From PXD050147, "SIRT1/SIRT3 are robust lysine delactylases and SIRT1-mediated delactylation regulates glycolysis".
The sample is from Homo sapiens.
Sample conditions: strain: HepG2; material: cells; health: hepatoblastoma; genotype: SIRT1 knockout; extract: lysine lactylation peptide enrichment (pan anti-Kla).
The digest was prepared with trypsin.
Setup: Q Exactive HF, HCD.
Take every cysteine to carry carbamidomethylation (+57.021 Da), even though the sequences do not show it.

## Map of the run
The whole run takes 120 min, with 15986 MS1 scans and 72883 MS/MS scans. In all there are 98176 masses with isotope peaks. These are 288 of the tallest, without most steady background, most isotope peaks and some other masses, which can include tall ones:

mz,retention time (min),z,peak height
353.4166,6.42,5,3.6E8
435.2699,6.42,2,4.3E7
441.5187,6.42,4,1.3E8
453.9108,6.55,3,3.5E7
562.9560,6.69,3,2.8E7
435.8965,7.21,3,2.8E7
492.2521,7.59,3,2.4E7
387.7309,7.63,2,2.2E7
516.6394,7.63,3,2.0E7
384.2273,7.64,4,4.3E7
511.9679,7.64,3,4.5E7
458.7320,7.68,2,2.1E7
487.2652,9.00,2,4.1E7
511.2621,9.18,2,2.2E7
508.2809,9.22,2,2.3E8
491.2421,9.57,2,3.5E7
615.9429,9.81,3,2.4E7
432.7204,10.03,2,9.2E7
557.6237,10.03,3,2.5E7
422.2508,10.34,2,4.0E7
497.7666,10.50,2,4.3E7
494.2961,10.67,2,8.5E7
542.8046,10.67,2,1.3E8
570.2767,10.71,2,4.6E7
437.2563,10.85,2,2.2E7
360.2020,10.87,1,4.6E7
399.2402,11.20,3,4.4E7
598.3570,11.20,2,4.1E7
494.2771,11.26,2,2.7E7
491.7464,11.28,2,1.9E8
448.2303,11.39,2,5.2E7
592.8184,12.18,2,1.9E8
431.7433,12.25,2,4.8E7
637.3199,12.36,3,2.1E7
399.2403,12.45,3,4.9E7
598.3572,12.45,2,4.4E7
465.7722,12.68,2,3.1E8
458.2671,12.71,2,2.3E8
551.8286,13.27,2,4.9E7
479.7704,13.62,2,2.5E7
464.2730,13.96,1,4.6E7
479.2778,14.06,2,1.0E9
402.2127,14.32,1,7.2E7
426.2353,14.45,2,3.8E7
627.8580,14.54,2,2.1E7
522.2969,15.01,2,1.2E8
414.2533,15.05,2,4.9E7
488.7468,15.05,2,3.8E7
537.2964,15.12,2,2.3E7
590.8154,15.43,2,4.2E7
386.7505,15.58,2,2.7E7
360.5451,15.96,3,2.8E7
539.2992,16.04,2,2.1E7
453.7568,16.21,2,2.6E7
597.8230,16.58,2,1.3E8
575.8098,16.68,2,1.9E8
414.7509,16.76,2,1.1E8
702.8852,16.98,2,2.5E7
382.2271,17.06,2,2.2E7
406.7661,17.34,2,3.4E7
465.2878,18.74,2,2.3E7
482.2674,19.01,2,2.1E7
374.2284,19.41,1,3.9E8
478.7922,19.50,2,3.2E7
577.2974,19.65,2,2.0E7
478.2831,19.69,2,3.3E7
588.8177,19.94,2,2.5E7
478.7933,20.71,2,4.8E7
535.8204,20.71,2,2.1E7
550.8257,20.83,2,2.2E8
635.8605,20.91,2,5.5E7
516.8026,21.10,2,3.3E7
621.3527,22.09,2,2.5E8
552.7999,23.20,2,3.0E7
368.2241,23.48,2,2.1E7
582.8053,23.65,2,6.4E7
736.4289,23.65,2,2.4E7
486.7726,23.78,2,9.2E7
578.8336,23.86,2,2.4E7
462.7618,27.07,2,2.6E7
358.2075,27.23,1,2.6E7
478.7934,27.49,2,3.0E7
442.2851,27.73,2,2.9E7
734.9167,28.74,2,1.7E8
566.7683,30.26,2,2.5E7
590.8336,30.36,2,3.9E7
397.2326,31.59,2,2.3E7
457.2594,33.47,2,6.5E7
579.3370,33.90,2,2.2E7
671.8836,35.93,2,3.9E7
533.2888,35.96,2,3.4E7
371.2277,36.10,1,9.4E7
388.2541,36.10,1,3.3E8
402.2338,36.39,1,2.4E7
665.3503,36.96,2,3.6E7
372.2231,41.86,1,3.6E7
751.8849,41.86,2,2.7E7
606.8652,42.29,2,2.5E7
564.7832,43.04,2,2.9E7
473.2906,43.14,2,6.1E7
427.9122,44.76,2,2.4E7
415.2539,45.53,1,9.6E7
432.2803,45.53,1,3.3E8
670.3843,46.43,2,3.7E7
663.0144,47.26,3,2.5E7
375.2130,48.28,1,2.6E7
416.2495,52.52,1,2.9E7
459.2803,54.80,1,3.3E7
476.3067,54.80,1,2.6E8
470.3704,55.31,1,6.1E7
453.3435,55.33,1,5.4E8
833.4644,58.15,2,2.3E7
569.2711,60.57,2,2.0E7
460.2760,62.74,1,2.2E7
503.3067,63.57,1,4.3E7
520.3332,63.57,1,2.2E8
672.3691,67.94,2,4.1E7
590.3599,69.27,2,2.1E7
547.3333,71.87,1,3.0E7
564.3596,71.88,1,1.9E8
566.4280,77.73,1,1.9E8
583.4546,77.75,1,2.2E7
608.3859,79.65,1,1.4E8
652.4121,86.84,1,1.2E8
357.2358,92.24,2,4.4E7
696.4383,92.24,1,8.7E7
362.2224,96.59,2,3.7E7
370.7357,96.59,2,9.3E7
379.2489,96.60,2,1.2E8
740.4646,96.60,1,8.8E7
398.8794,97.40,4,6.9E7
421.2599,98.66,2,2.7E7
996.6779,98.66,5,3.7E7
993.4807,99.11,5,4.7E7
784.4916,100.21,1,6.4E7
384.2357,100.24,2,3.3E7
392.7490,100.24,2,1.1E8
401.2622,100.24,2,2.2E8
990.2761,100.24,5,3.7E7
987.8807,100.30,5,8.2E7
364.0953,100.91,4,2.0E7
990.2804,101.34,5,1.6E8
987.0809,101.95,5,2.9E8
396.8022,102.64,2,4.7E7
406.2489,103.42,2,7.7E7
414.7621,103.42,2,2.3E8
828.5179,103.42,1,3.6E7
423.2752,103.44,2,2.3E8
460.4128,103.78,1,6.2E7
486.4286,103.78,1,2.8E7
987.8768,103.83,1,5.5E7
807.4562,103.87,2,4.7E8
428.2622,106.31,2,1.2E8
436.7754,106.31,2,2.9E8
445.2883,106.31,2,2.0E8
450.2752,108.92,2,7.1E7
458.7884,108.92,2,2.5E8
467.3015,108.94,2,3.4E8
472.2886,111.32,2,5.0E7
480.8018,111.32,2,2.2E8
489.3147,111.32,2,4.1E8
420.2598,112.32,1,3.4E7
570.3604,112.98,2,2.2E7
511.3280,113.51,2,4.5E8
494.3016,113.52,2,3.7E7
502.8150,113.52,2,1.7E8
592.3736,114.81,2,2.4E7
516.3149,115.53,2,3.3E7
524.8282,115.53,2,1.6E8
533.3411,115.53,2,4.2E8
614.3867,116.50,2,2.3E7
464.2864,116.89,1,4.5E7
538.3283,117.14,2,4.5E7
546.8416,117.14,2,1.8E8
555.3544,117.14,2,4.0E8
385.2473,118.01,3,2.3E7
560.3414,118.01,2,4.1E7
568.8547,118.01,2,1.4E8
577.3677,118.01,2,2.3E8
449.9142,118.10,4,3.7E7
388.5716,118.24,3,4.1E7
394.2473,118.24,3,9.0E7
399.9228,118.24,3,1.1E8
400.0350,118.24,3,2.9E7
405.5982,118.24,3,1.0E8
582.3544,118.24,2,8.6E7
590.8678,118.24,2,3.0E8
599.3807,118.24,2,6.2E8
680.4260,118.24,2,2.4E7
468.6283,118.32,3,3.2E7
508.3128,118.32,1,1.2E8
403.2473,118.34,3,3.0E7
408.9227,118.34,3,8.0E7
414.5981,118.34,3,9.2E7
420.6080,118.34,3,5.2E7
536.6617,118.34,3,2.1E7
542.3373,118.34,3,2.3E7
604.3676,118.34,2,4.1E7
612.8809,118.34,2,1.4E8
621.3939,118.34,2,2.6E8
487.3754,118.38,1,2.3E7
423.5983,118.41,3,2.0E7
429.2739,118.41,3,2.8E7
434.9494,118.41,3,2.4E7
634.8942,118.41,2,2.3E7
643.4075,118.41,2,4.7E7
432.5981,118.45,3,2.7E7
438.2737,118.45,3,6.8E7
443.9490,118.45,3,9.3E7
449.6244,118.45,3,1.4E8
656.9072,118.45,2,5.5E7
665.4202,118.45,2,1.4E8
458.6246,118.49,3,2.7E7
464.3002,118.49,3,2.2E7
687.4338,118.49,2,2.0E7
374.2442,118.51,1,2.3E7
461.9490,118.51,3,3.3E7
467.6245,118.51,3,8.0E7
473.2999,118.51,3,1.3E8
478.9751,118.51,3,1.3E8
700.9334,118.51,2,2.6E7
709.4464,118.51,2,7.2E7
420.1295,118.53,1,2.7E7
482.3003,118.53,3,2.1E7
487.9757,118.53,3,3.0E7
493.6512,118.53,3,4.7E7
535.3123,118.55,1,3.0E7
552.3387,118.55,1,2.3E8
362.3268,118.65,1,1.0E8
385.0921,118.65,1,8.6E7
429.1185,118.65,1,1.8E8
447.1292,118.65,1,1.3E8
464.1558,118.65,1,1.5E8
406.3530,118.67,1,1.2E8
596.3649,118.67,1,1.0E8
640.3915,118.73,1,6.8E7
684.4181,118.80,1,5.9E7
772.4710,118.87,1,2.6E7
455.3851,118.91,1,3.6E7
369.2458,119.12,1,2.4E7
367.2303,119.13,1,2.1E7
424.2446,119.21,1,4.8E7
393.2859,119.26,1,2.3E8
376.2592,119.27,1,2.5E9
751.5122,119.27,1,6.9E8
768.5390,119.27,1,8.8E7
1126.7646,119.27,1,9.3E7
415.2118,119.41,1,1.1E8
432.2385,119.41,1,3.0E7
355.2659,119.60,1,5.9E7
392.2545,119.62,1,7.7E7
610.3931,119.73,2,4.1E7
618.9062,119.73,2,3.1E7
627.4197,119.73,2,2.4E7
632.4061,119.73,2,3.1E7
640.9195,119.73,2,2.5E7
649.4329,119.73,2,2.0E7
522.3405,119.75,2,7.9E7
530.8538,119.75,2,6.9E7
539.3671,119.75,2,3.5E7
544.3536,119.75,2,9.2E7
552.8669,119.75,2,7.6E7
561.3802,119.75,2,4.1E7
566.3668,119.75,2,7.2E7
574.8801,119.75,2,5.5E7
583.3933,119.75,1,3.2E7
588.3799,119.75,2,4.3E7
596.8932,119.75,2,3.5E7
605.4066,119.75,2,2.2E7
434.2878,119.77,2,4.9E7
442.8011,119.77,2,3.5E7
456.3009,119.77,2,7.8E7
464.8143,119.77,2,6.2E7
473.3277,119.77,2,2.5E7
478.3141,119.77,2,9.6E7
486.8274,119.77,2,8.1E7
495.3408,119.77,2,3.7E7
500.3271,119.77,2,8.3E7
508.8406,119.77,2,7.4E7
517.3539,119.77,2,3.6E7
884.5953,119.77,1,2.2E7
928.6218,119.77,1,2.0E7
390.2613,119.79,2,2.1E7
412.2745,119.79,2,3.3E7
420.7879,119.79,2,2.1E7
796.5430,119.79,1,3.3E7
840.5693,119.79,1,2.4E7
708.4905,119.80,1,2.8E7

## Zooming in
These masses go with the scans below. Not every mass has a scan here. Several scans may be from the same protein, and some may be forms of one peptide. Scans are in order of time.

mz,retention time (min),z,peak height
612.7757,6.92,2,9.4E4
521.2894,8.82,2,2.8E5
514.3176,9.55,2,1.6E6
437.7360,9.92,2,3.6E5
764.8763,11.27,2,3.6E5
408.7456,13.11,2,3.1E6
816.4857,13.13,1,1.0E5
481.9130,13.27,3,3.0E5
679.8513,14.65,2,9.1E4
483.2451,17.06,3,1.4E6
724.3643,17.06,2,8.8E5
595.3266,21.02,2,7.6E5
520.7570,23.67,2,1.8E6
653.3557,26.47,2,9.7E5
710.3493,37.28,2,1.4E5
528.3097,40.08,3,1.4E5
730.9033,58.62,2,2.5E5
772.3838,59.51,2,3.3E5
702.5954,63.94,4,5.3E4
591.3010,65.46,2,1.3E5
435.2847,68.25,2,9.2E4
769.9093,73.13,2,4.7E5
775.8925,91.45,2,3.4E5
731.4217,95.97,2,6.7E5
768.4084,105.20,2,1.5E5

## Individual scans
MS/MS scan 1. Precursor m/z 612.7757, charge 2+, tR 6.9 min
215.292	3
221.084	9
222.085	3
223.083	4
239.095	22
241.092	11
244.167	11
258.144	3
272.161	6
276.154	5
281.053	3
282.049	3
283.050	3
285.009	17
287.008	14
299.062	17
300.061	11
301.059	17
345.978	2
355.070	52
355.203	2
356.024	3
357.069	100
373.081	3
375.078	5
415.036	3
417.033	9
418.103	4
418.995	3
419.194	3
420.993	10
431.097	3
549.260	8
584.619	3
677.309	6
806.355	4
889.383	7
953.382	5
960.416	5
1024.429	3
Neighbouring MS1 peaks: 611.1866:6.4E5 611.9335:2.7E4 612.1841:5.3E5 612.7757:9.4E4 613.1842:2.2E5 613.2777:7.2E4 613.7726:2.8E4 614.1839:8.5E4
Labelled peaks: 276.154 = y2 +EK; 549.260 = y5 +GTD; 677.309 = y7 +GA; 806.355 = y8 +E; 953.382 = y9 +M[+15.9949]; 1024.429 = y10 +A; 272.161 = b2 +K[+72.0211]A; 419.194 = b3 +M[+15.9949]; 258.144 = y2-H2O; 244.167 = a2
Putative IDs:
- K[+72.0211]AM[+15.9949]EGAGTDEK (0.40)
From: Annexin A6 (ANXA6, P08133), if the peptide is right

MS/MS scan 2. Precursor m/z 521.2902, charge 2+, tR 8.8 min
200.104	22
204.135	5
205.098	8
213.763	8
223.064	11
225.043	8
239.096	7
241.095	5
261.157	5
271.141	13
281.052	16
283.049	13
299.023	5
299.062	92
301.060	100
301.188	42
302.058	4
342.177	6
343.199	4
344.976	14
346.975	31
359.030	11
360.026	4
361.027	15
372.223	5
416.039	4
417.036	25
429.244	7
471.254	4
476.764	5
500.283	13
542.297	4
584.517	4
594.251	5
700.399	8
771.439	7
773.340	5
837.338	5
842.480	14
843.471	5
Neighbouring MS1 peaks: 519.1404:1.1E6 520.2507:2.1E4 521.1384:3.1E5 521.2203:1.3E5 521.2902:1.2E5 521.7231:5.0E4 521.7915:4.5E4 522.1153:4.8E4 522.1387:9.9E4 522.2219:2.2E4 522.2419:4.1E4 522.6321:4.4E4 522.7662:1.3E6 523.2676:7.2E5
Labelled peaks: 204.135 = y2 +GK; 301.188 = y3 +P; 372.223 = y4 +A; 429.244 = y5 +G; 500.283 = y6 +A; 700.399 = y7 +K[+72.0211]; 771.439 = y8 +A; 842.480 = y9 +A; 200.104 = b2 +AQ; 271.141 = b3 +A; 342.177 = b4 +A; 542.297 = b5 +K[+72.0211]; 343.199 = int. AAK[+72.0211]; 471.254 = int. QAAK[+72.0211]
Putative IDs:
- AQAAK[+72.0211]AGAPGK (0.90)
From: Prefoldin subunit 6 (PFDN6, O15212)

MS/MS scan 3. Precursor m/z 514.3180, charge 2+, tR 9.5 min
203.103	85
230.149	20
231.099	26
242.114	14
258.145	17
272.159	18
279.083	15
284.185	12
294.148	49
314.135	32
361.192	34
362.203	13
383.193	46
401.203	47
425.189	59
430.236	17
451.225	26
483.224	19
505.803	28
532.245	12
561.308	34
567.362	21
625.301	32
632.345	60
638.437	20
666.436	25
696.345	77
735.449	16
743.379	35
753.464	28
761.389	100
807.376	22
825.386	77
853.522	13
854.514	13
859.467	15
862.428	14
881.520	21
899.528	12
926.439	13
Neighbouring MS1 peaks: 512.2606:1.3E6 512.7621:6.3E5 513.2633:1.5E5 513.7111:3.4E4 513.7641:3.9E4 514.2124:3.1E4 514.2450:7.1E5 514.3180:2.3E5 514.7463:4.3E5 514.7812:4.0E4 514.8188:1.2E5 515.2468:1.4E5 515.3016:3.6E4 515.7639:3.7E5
Labelled peaks: 362.203 = y3 +SQK; 567.362 = b4; 284.185 = b4^2+; 666.436 = b5 +V; 753.464 = b6 +S; 881.520 = b7 +Q; 258.145 = y2-NH3; 853.522 = y7-H2O; 735.449 = b6-H2O; 638.437 = a5; 505.803 = prec-NH3^2+
Putative IDs:
- RPLK[+72.0211]VSQK (0.85)
From: Protein virilizer homolog (VIRMA, Q69YN4)

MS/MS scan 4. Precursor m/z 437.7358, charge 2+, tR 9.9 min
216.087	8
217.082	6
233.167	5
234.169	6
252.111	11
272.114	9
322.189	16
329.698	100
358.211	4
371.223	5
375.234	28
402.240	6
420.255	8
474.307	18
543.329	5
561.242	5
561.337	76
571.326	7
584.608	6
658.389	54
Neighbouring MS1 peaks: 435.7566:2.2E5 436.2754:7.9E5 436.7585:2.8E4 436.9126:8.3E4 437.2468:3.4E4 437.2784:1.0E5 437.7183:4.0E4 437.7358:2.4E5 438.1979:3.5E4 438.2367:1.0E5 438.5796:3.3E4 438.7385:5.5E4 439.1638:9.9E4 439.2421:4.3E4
Labelled peaks: 375.234 = y2 +K[+72.0211]R; 474.307 = y3 +V; 561.337 = y4 +S; 658.389 = y5 +P; 329.698 = y5^2+; 217.082 = b2 +ES; 358.211 = y2-NH3; 543.329 = y4-H2O
Putative IDs:
- ESPSVK[+72.0211]R (0.90)
From: Myocyte-specific enhancer factor 2A (MEF2A, Q02078) (or a close relative)

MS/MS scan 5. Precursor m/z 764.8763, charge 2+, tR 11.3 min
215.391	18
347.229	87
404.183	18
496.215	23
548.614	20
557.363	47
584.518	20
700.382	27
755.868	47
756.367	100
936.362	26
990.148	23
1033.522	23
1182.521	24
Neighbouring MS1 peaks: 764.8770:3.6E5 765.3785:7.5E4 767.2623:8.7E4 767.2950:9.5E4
Labelled peaks: 347.229 = y2 +K[+72.0211]K; 557.363 = y4 +PL; 496.215 = b4; 1182.521 = b10; 755.868 = prec-H2O^2+; 756.367 = prec-NH3^2+
Putative IDs:
- QETHCQSTPLK[+72.0211]K (0.40)
From: Anillin (ANLN, Q9NQW6), if the peptide is right

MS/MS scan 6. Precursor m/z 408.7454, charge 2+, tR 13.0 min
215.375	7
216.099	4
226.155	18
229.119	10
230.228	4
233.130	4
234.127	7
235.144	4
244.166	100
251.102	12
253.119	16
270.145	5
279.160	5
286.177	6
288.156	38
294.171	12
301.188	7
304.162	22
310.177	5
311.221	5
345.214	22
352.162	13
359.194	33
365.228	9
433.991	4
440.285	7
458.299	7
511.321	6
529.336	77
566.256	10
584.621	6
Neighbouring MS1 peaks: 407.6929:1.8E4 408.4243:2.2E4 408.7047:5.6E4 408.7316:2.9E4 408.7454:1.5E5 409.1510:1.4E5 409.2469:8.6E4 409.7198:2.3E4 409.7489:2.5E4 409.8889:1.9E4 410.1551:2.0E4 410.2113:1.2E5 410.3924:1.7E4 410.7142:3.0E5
Labelled peaks: 244.166 = y2 +PK; 345.214 = y3 +T; 458.299 = y4 +I; 529.336 = y5 +A; 365.228 = y6^2+ +K[+72.0211]; 288.156 = b2 +SK[+72.0211]; 359.194 = b3 +A; 226.155 = y2-H2O; 440.285 = y4-H2O; 511.321 = y5-H2O; 270.145 = b2-H2O; 286.177 = int. AIT
Putative IDs:
- SK[+72.0211]AITPK (0.90)
From: Anillin (ANLN, Q9NQW6)

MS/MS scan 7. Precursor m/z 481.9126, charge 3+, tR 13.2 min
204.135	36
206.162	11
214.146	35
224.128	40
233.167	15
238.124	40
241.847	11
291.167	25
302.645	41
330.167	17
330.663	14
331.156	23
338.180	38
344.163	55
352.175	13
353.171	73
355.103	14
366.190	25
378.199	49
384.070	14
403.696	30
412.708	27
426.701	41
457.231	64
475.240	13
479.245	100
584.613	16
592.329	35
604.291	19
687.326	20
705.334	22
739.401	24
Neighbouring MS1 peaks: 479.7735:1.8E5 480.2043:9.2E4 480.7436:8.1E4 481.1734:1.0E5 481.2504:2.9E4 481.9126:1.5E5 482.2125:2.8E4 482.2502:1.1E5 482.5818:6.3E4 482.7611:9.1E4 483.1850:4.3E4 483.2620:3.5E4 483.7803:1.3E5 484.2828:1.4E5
Labelled peaks: 204.135 = y2 +GK; 291.167 = y3 +S; 378.199 = y4 +S; 479.245 = y5 +T; 592.329 = y6 +I; 739.401 = y7 +F; 338.180 = b2 +HK[+72.0211]; 475.240 = b3 +H; 238.124 = b3^2+; 604.291 = b4 +E; 302.645 = b4^2+; 705.334 = b5 +T; 353.171 = b5^2+; 426.701 = b6^2+ +F; 457.231 = b3-H2O; 687.326 = b5-H2O; 344.163 = b5-H2O^2+
Putative IDs:
- HK[+72.0211]HETFITSSGK (0.90)
From: Protein virilizer homolog (VIRMA, Q69YN4)

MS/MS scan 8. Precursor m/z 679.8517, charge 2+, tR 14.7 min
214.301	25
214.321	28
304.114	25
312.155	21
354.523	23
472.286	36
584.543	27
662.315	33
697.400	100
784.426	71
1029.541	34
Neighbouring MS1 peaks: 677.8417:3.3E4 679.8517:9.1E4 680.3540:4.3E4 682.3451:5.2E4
Labelled peaks: 472.286 = y3 +PK[+72.0211]R; 697.400 = y5 +PQ; 784.426 = y6 +S; 1029.541 = y9 +SSA; 312.155 = b3-H2O; 304.114 = int. SES
Putative IDs:
- LSESSASPQPK[+72.0211]R (0.40)
From: MSL complex subunit 3 (MSL3, Q8N5Y2), if the peptide is right

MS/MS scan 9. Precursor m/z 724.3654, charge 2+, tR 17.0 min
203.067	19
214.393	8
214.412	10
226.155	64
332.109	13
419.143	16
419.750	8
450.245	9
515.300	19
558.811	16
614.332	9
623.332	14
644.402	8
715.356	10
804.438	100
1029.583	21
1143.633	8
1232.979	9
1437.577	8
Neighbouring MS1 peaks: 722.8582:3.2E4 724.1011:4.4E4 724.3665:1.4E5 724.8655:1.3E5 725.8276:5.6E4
Labelled peaks: 450.245 = y3 +FQR; 804.438 = y6 +PGK[+72.0211]; 1029.583 = y8 +PK; 515.300 = y8^2+; 558.811 = y9^2+ +S; 623.332 = y10^2+ +E; 203.067 = b2 +SD; 332.109 = b3 +E; 419.143 = b4 +S; 614.332 = y10-H2O^2+; 715.356 = prec-H2O^2+; 226.155 = int. PK
Putative IDs:
- SDESPKPGK[+72.0211]FQR (0.35)
From: Anillin (ANLN, Q9NQW6), if the peptide is right

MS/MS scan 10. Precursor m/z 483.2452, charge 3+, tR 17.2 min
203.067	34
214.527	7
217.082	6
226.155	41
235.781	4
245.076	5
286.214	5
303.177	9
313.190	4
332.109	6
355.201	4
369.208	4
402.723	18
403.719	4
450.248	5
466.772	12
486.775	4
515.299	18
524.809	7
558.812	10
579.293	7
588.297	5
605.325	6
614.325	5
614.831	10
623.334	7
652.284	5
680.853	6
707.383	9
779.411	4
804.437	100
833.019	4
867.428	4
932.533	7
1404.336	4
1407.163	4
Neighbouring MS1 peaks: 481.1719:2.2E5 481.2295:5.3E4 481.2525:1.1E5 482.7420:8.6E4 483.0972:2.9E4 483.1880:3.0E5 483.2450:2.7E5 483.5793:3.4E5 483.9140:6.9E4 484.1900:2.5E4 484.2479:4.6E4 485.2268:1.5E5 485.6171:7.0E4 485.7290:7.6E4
Labelled peaks: 303.177 = y2 +QR; 450.248 = y3 +F; 707.383 = y5 +GK[+72.0211]; 804.437 = y6 +P; 402.723 = y6^2+; 932.533 = y7 +K; 466.772 = y7^2+; 515.299 = y8^2+ +P; 558.812 = y9^2+ +S; 623.334 = y10^2+ +E; 680.853 = y11^2+ +D; 203.067 = b2 +SD; 332.109 = b3 +E; 614.325 = y10-H2O^2+; 217.082 = int. ES; 226.155 = int. PK; 245.076 = int. DE; 313.190 = int. SPK; 355.201 = int. PGK[+72.0211]
Putative IDs:
- SDESPKPGK[+72.0211]FQR (0.85)
From: Anillin (ANLN, Q9NQW6)

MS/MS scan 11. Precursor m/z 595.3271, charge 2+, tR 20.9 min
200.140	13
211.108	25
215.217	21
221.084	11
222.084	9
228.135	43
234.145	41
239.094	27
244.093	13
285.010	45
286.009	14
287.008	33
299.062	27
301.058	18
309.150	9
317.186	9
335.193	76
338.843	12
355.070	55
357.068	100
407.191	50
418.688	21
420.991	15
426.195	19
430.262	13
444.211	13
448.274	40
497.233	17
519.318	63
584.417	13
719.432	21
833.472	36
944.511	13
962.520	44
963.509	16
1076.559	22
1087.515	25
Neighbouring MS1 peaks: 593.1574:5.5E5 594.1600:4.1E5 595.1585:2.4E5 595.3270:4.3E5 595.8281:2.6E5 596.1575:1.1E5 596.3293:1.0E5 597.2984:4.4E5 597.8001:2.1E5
Labelled peaks: 234.145 = y2 +SK; 335.193 = y3 +T; 448.274 = y4 +L; 519.318 = y5 +A; 719.432 = y6 +K[+72.0211]; 833.472 = y7 +N; 962.520 = y8 +E; 1076.559 = y9 +N; 228.135 = b2 +LN; 317.186 = y3-H2O; 944.511 = y8-H2O; 211.108 = b2-NH3; 200.140 = a2; 244.093 = int. NE; 444.211 = int. ENK[+72.0211]
Putative IDs:
- LNENK[+72.0211]ALTSK (0.90)
From: Cysteine-rich PDZ-binding protein (CRIPT, Q9P021)

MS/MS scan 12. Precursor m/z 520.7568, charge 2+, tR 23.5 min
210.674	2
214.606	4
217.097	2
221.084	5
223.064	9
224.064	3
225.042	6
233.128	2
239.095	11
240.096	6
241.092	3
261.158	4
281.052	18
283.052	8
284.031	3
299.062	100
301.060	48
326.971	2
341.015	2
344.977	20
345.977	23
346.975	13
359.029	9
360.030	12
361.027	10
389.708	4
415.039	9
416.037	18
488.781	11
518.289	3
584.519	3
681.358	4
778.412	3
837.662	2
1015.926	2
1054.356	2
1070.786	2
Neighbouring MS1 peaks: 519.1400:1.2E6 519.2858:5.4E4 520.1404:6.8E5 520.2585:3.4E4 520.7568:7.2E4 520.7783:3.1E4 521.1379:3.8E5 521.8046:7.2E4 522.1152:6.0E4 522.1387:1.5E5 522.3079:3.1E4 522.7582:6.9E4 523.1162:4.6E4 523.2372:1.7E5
Labelled peaks: 261.158 = y2 +NK; 518.289 = y4 +GK[+72.0211]; 681.358 = y5 +Y; 778.412 = y6 +P; 389.708 = y6^2+
Putative IDs:
- FDPYGK[+72.0211]NK (0.40)
From: Cysteine-rich PDZ-binding protein (CRIPT, Q9P021), if the peptide is right

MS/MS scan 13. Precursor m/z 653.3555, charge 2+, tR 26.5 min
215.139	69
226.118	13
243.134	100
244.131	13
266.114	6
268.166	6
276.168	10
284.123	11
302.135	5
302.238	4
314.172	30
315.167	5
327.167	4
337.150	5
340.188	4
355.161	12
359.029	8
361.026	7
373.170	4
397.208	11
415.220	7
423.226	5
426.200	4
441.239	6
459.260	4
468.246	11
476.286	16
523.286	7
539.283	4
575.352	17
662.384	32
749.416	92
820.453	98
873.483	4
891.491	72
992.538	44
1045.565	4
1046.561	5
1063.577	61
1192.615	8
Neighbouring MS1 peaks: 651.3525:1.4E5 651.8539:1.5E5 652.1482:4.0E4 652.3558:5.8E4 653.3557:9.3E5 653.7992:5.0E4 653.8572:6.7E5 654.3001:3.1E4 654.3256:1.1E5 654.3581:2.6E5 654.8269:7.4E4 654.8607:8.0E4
Labelled peaks: 276.168 = y2 +TR; 476.286 = y3 +K[+72.0211]; 575.352 = y4 +V; 662.384 = y5 +S; 749.416 = y6 +S; 820.453 = y7 +A; 891.491 = y8 +A; 992.538 = y9 +T; 1063.577 = y10 +A; 1192.615 = y11 +E; 243.134 = b2 +LE; 314.172 = b3 +A; 415.220 = b4 +T; 459.260 = y3-NH3; 873.483 = y8-H2O; 1045.565 = y10-H2O; 523.286 = y10-H2O^2+; 397.208 = b4-H2O; 468.246 = b5-H2O; 539.283 = b6-H2O; 215.139 = a2; 226.118 = int. ATA-H2O; 244.131 = int. ATA; 284.123 = int. EAT-H2O; 302.135 = int. EAT; 315.167 = int. ATAA; 373.170 = int. EATA; 1046.561 = y10-H2O isotope
Putative IDs:
- LEATAASSVK[+72.0211]TR (0.90)
From: Anillin (ANLN, Q9NQW6)

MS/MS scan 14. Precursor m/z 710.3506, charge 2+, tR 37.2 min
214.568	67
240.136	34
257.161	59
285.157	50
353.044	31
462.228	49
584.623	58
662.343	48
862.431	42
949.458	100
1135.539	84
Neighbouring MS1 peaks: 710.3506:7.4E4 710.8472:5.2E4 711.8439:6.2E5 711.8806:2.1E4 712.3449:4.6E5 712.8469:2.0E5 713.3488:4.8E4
Labelled peaks: 462.228 = y5; 662.343 = y6 +K[+72.0211]; 862.431 = y8 +AE; 949.458 = y9 +S; 1135.539 = y10 +W; 285.157 = b3 +GNI; 257.161 = a3
Putative IDs:
- GNIWSAEK[+72.0211]GGNSK (0.40)
From: Anillin (ANLN, Q9NQW6), if the peptide is right

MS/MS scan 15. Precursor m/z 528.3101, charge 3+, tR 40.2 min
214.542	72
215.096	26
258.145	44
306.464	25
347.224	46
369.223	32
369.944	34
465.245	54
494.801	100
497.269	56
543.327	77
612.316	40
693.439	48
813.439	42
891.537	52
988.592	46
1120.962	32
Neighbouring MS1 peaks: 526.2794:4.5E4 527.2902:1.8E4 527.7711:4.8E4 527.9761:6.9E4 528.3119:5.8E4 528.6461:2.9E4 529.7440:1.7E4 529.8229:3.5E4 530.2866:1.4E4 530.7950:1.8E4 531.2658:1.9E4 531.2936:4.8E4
Labelled peaks: 369.223 = y3 +PPR; 693.439 = y6 +PVK; 347.224 = y6^2+; 891.537 = y8 +PT; 988.592 = y9 +P; 494.801 = y9^2+; 543.327 = y10^2+ +P; 258.145 = b2 +K[+72.0211]G; 497.269 = b5 +PAA
Putative IDs:
- K[+72.0211]GPAAPPPTPVKPPR as its M+1 isotope (0.40)
From: Caveolae-associated protein 3 (CAVIN3, Q969G5), if the peptide is right

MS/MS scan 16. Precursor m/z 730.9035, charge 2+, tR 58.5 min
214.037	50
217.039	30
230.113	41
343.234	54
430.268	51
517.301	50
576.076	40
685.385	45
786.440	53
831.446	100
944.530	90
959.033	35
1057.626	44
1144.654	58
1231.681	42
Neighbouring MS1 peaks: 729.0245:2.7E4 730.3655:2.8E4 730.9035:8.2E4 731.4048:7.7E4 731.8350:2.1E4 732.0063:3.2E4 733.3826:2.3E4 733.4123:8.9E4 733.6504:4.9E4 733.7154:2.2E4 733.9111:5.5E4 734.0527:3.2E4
Labelled peaks: 343.234 = y3 +PVK; 430.268 = y4 +S; 517.301 = y5 +S; 831.446 = y7 +NK[+72.0211]; 944.530 = y8 +L; 1057.626 = y9 +L; 1144.654 = y10 +S; 1231.681 = y11 +S; 230.113 = b3 +TGA
Putative IDs:
- TGASSLLNK[+72.0211]SSPVK (0.90)
From: Germinal-center associated nuclear protein (MCM3AP, O60318)

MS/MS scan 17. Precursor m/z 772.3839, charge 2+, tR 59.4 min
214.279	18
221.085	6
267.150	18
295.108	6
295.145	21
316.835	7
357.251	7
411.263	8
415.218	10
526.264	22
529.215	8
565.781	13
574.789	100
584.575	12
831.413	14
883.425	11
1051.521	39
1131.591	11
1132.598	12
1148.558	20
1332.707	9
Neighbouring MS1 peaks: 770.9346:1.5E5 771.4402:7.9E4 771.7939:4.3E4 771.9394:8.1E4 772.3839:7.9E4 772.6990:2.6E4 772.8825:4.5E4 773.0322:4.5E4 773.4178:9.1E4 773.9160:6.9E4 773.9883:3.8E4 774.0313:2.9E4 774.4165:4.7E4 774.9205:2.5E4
Labelled peaks: 883.425 = y7; 1051.521 = y9 +PA; 526.264 = y9^2+; 1148.558 = y10 +P; 574.789 = y10^2+; 295.145 = b2 +FF; 565.781 = y10-H2O^2+; 267.150 = a2
Putative IDs:
- FFTPPASK[+72.0211]GNYSR (0.35)
From: Protein virilizer homolog (VIRMA, Q69YN4), if the peptide is right

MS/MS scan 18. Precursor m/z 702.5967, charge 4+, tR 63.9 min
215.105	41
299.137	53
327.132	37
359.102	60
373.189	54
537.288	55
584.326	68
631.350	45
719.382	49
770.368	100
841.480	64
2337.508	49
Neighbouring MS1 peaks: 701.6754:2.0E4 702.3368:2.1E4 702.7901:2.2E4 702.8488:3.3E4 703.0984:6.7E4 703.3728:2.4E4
Labelled peaks: 631.350 = y6; 841.480 = y8 +PL; 719.382 = y13^2+; 770.368 = b8; 327.132 = int. PGDG; 373.189 = int. PFQ
Putative IDs:
- KPGDGEVSPSTEDAPFQHSPLGK[+72.0211]AAGR (0.30)
From: Germinal-center associated nuclear protein (MCM3AP, O60318), if the peptide is right

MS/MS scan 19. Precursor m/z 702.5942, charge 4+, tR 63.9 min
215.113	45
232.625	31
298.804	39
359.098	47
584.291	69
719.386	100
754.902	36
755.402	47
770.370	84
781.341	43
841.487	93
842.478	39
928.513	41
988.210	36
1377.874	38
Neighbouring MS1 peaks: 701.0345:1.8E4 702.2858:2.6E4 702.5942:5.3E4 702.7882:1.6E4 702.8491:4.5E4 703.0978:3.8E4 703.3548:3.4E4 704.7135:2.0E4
Labelled peaks: 841.487 = y8; 928.513 = y9 +S; 719.386 = y13^2+; 754.902 = y14^2+ +A; 770.370 = b8; 215.113 = y2-NH3; 755.402 = y14^2+ isotope
Putative IDs:
- KPGDGEVSPSTEDAPFQHSPLGK[+72.0211]AAGR (0.30)
From: Germinal-center associated nuclear protein (MCM3AP, O60318), if the peptide is right

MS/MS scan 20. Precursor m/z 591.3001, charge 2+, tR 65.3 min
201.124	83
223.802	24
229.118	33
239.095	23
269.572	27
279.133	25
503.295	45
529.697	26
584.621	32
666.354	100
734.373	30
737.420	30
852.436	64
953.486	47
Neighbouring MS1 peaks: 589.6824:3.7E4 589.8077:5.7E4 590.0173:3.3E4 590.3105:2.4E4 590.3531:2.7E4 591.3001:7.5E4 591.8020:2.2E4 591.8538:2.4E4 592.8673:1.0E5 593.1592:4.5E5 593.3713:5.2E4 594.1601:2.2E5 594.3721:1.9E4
Labelled peaks: 503.295 = y4; 666.354 = y5 +Y; 852.436 = y6 +W; 953.486 = y7 +T; 229.118 = b2 +DL; 201.124 = a2
Putative IDs:
- DLTWYAK[+72.0211]GR (0.90)
From: Multiple myeloma tumor-associated protein 2 (MMTAG2, Q9BU76)

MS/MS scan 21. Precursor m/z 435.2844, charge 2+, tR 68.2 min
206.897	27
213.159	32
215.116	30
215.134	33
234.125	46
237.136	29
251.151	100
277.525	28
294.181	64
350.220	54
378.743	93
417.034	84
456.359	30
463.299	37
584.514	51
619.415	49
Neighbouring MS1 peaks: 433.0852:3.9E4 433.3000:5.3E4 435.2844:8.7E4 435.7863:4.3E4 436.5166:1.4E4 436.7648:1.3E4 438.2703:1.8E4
Labelled peaks: 294.181 = y2 +FK; 619.415 = y5 +VLL; 378.743 = y6^2+ +H; 251.151 = b2 +LH; 350.220 = b3 +V; 463.299 = b4 +L; 213.159 = int. VL; 237.136 = int. HV
Putative IDs:
- LHVLLFK (0.98)
From: Caveolae-associated protein 3 (CAVIN3, Q969G5)

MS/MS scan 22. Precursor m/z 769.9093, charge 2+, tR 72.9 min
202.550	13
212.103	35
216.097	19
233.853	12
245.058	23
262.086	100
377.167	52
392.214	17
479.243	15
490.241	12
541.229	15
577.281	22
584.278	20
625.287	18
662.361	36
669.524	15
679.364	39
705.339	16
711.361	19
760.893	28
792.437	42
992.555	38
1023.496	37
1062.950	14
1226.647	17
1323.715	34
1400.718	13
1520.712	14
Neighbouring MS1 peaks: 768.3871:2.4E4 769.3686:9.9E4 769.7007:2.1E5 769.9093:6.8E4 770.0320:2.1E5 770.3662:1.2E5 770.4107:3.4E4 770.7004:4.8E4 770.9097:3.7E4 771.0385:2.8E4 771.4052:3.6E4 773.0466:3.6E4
Labelled peaks: 392.214 = y4; 479.243 = y5 +S; 679.364 = y7 +SL; 792.437 = y8 +L; 992.555 = y9 +K[+72.0211]; 1226.647 = y11 +SF; 1323.715 = y12 +P; 662.361 = y12^2+; 216.097 = b2 +QS; 760.893 = prec-H2O^2+
Putative IDs:
- QSPSFK[+72.0211]LSLSSGTK (0.90)
From: Serine/threonine-protein phosphatase 4 regulatory subunit 3A (PPP4R3A, Q6IN85)

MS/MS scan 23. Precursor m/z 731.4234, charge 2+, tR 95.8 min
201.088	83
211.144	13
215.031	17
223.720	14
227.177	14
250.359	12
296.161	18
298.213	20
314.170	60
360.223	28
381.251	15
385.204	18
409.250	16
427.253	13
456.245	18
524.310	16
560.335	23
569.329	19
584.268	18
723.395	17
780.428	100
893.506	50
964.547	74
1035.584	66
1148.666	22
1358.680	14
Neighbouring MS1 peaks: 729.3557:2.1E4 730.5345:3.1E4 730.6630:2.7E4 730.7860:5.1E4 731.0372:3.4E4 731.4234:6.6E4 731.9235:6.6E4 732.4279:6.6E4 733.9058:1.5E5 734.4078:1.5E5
Labelled peaks: 360.223 = y3 +NVK; 560.335 = y4 +K[+72.0211]; 723.395 = y5 +Y; 780.428 = y6 +G; 893.506 = y7 +L; 964.547 = y8 +A; 1035.584 = y9 +A; 1148.666 = y10 +L; 201.088 = b2 +EA; 314.170 = b3 +L; 427.253 = b4 +L; 569.329 = b6 +AA; 296.161 = b3-H2O; 409.250 = b4-H2O; 298.213 = int. ALL
Putative IDs:
- EALLAALGYK[+72.0211]NVK (0.90)
From: Multiple myeloma tumor-associated protein 2 (MMTAG2, Q9BU76)

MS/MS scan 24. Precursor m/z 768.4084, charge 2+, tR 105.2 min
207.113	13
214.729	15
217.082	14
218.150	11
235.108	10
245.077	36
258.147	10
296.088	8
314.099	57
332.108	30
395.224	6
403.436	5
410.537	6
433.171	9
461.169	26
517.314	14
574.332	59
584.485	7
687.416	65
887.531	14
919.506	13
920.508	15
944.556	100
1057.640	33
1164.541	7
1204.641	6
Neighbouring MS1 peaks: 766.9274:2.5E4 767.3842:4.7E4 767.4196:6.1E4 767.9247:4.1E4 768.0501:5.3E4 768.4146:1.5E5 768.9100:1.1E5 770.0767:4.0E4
Labelled peaks: 517.314 = y5; 574.332 = y6 +G; 687.416 = y7 +L; 887.531 = y8 +K[+72.0211]; 944.556 = y9 +G; 1057.640 = y10 +L; 245.077 = b2 +DE; 332.108 = b3 +S; 314.099 = b3-H2O; 461.169 = b4-H2O; 217.082 = a2; 207.113 = int. SF-CO; 235.108 = int. SF; 258.147 = int. GK[+72.0211]
Putative IDs:
- DESFLGK[+72.0211]LGGTLAR (0.90)
From: Beta-parvin (PARVB, Q9HBI1)

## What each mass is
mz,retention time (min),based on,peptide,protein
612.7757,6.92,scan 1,K[+72.0211]AM[+15.9949]EGAGTDEK (only a guess),"ANXA6, if the peptide is right"
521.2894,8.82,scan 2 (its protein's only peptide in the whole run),AQAAK[+72.0211]AGAPGK,PFDN6 (rests on one peptide)
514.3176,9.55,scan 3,RPLK[+72.0211]VSQK,VIRMA
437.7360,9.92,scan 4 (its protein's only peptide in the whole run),ESPSVK[+72.0211]R,MEF2A (or a close relative) (rests on one peptide)
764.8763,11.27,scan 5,QETHCQSTPLK[+72.0211]K (only a guess),"ANLN, if the peptide is right"
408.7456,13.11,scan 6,SK[+72.0211]AITPK,ANLN
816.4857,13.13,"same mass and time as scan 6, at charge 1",SK[+72.0211]AITPK,ANLN
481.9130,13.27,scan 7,HK[+72.0211]HETFITSSGK,VIRMA
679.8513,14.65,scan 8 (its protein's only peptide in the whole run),LSESSASPQPK[+72.0211]R (only a guess),"MSL3, if the peptide is right (rests on one peptide)"
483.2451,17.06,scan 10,SDESPKPGK[+72.0211]FQR,ANLN
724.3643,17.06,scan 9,SDESPKPGK[+72.0211]FQR (only a guess),"ANLN, if the peptide is right"
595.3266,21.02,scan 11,LNENK[+72.0211]ALTSK,CRIPT
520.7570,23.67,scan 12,FDPYGK[+72.0211]NK (only a guess),"CRIPT, if the peptide is right"
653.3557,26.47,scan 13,LEATAASSVK[+72.0211]TR,ANLN
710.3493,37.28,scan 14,GNIWSAEK[+72.0211]GGNSK (only a guess),"ANLN, if the peptide is right"
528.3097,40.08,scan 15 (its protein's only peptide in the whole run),K[+72.0211]GPAAPPPTPVKPPR as its M+1 isotope (only a guess),"CAVIN3, if the peptide is right (rests on one peptide)"
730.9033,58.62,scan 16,TGASSLLNK[+72.0211]SSPVK,MCM3AP
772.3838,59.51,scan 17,FFTPPASK[+72.0211]GNYSR (only a guess),"VIRMA, if the peptide is right"
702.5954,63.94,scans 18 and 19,KPGDGEVSPSTEDAPFQHSPLGK[+72.0211]AAGR (only a guess),"MCM3AP, if the peptide is right"
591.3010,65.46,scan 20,DLTWYAK[+72.0211]GR,MMTAG2
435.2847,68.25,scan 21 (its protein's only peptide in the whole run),LHVLLFK,CAVIN3 (rests on one peptide)
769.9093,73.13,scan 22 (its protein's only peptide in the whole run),QSPSFK[+72.0211]LSLSSGTK,PPP4R3A (rests on one peptide)
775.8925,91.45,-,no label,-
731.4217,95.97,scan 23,EALLAALGYK[+72.0211]NVK,MMTAG2
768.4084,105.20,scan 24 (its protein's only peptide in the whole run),DESFLGK[+72.0211]LGGTLAR,PARVB (rests on one peptide)

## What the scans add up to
- Scans 3 and 7: 2 peptides of Protein virilizer homolog (VIRMA, Q69YN4). These scans cover residues 1594-1605 and 1676-1683 of its 1812 residues. Scan 17 may belong here too.
- Scans 6, 10 and 13: 3 peptides of Anillin (ANLN, Q9NQW6). These scans cover residues 134-145, 639-650 and 902-908 of its 1124 residues. Scans 5, 9 and 14 may belong here too.
- Scans 20 and 23: 2 peptides of Multiple myeloma tumor-associated protein 2 (MMTAG2, Q9BU76). These scans cover residues 47-55 and 76-88 of its 263 residues.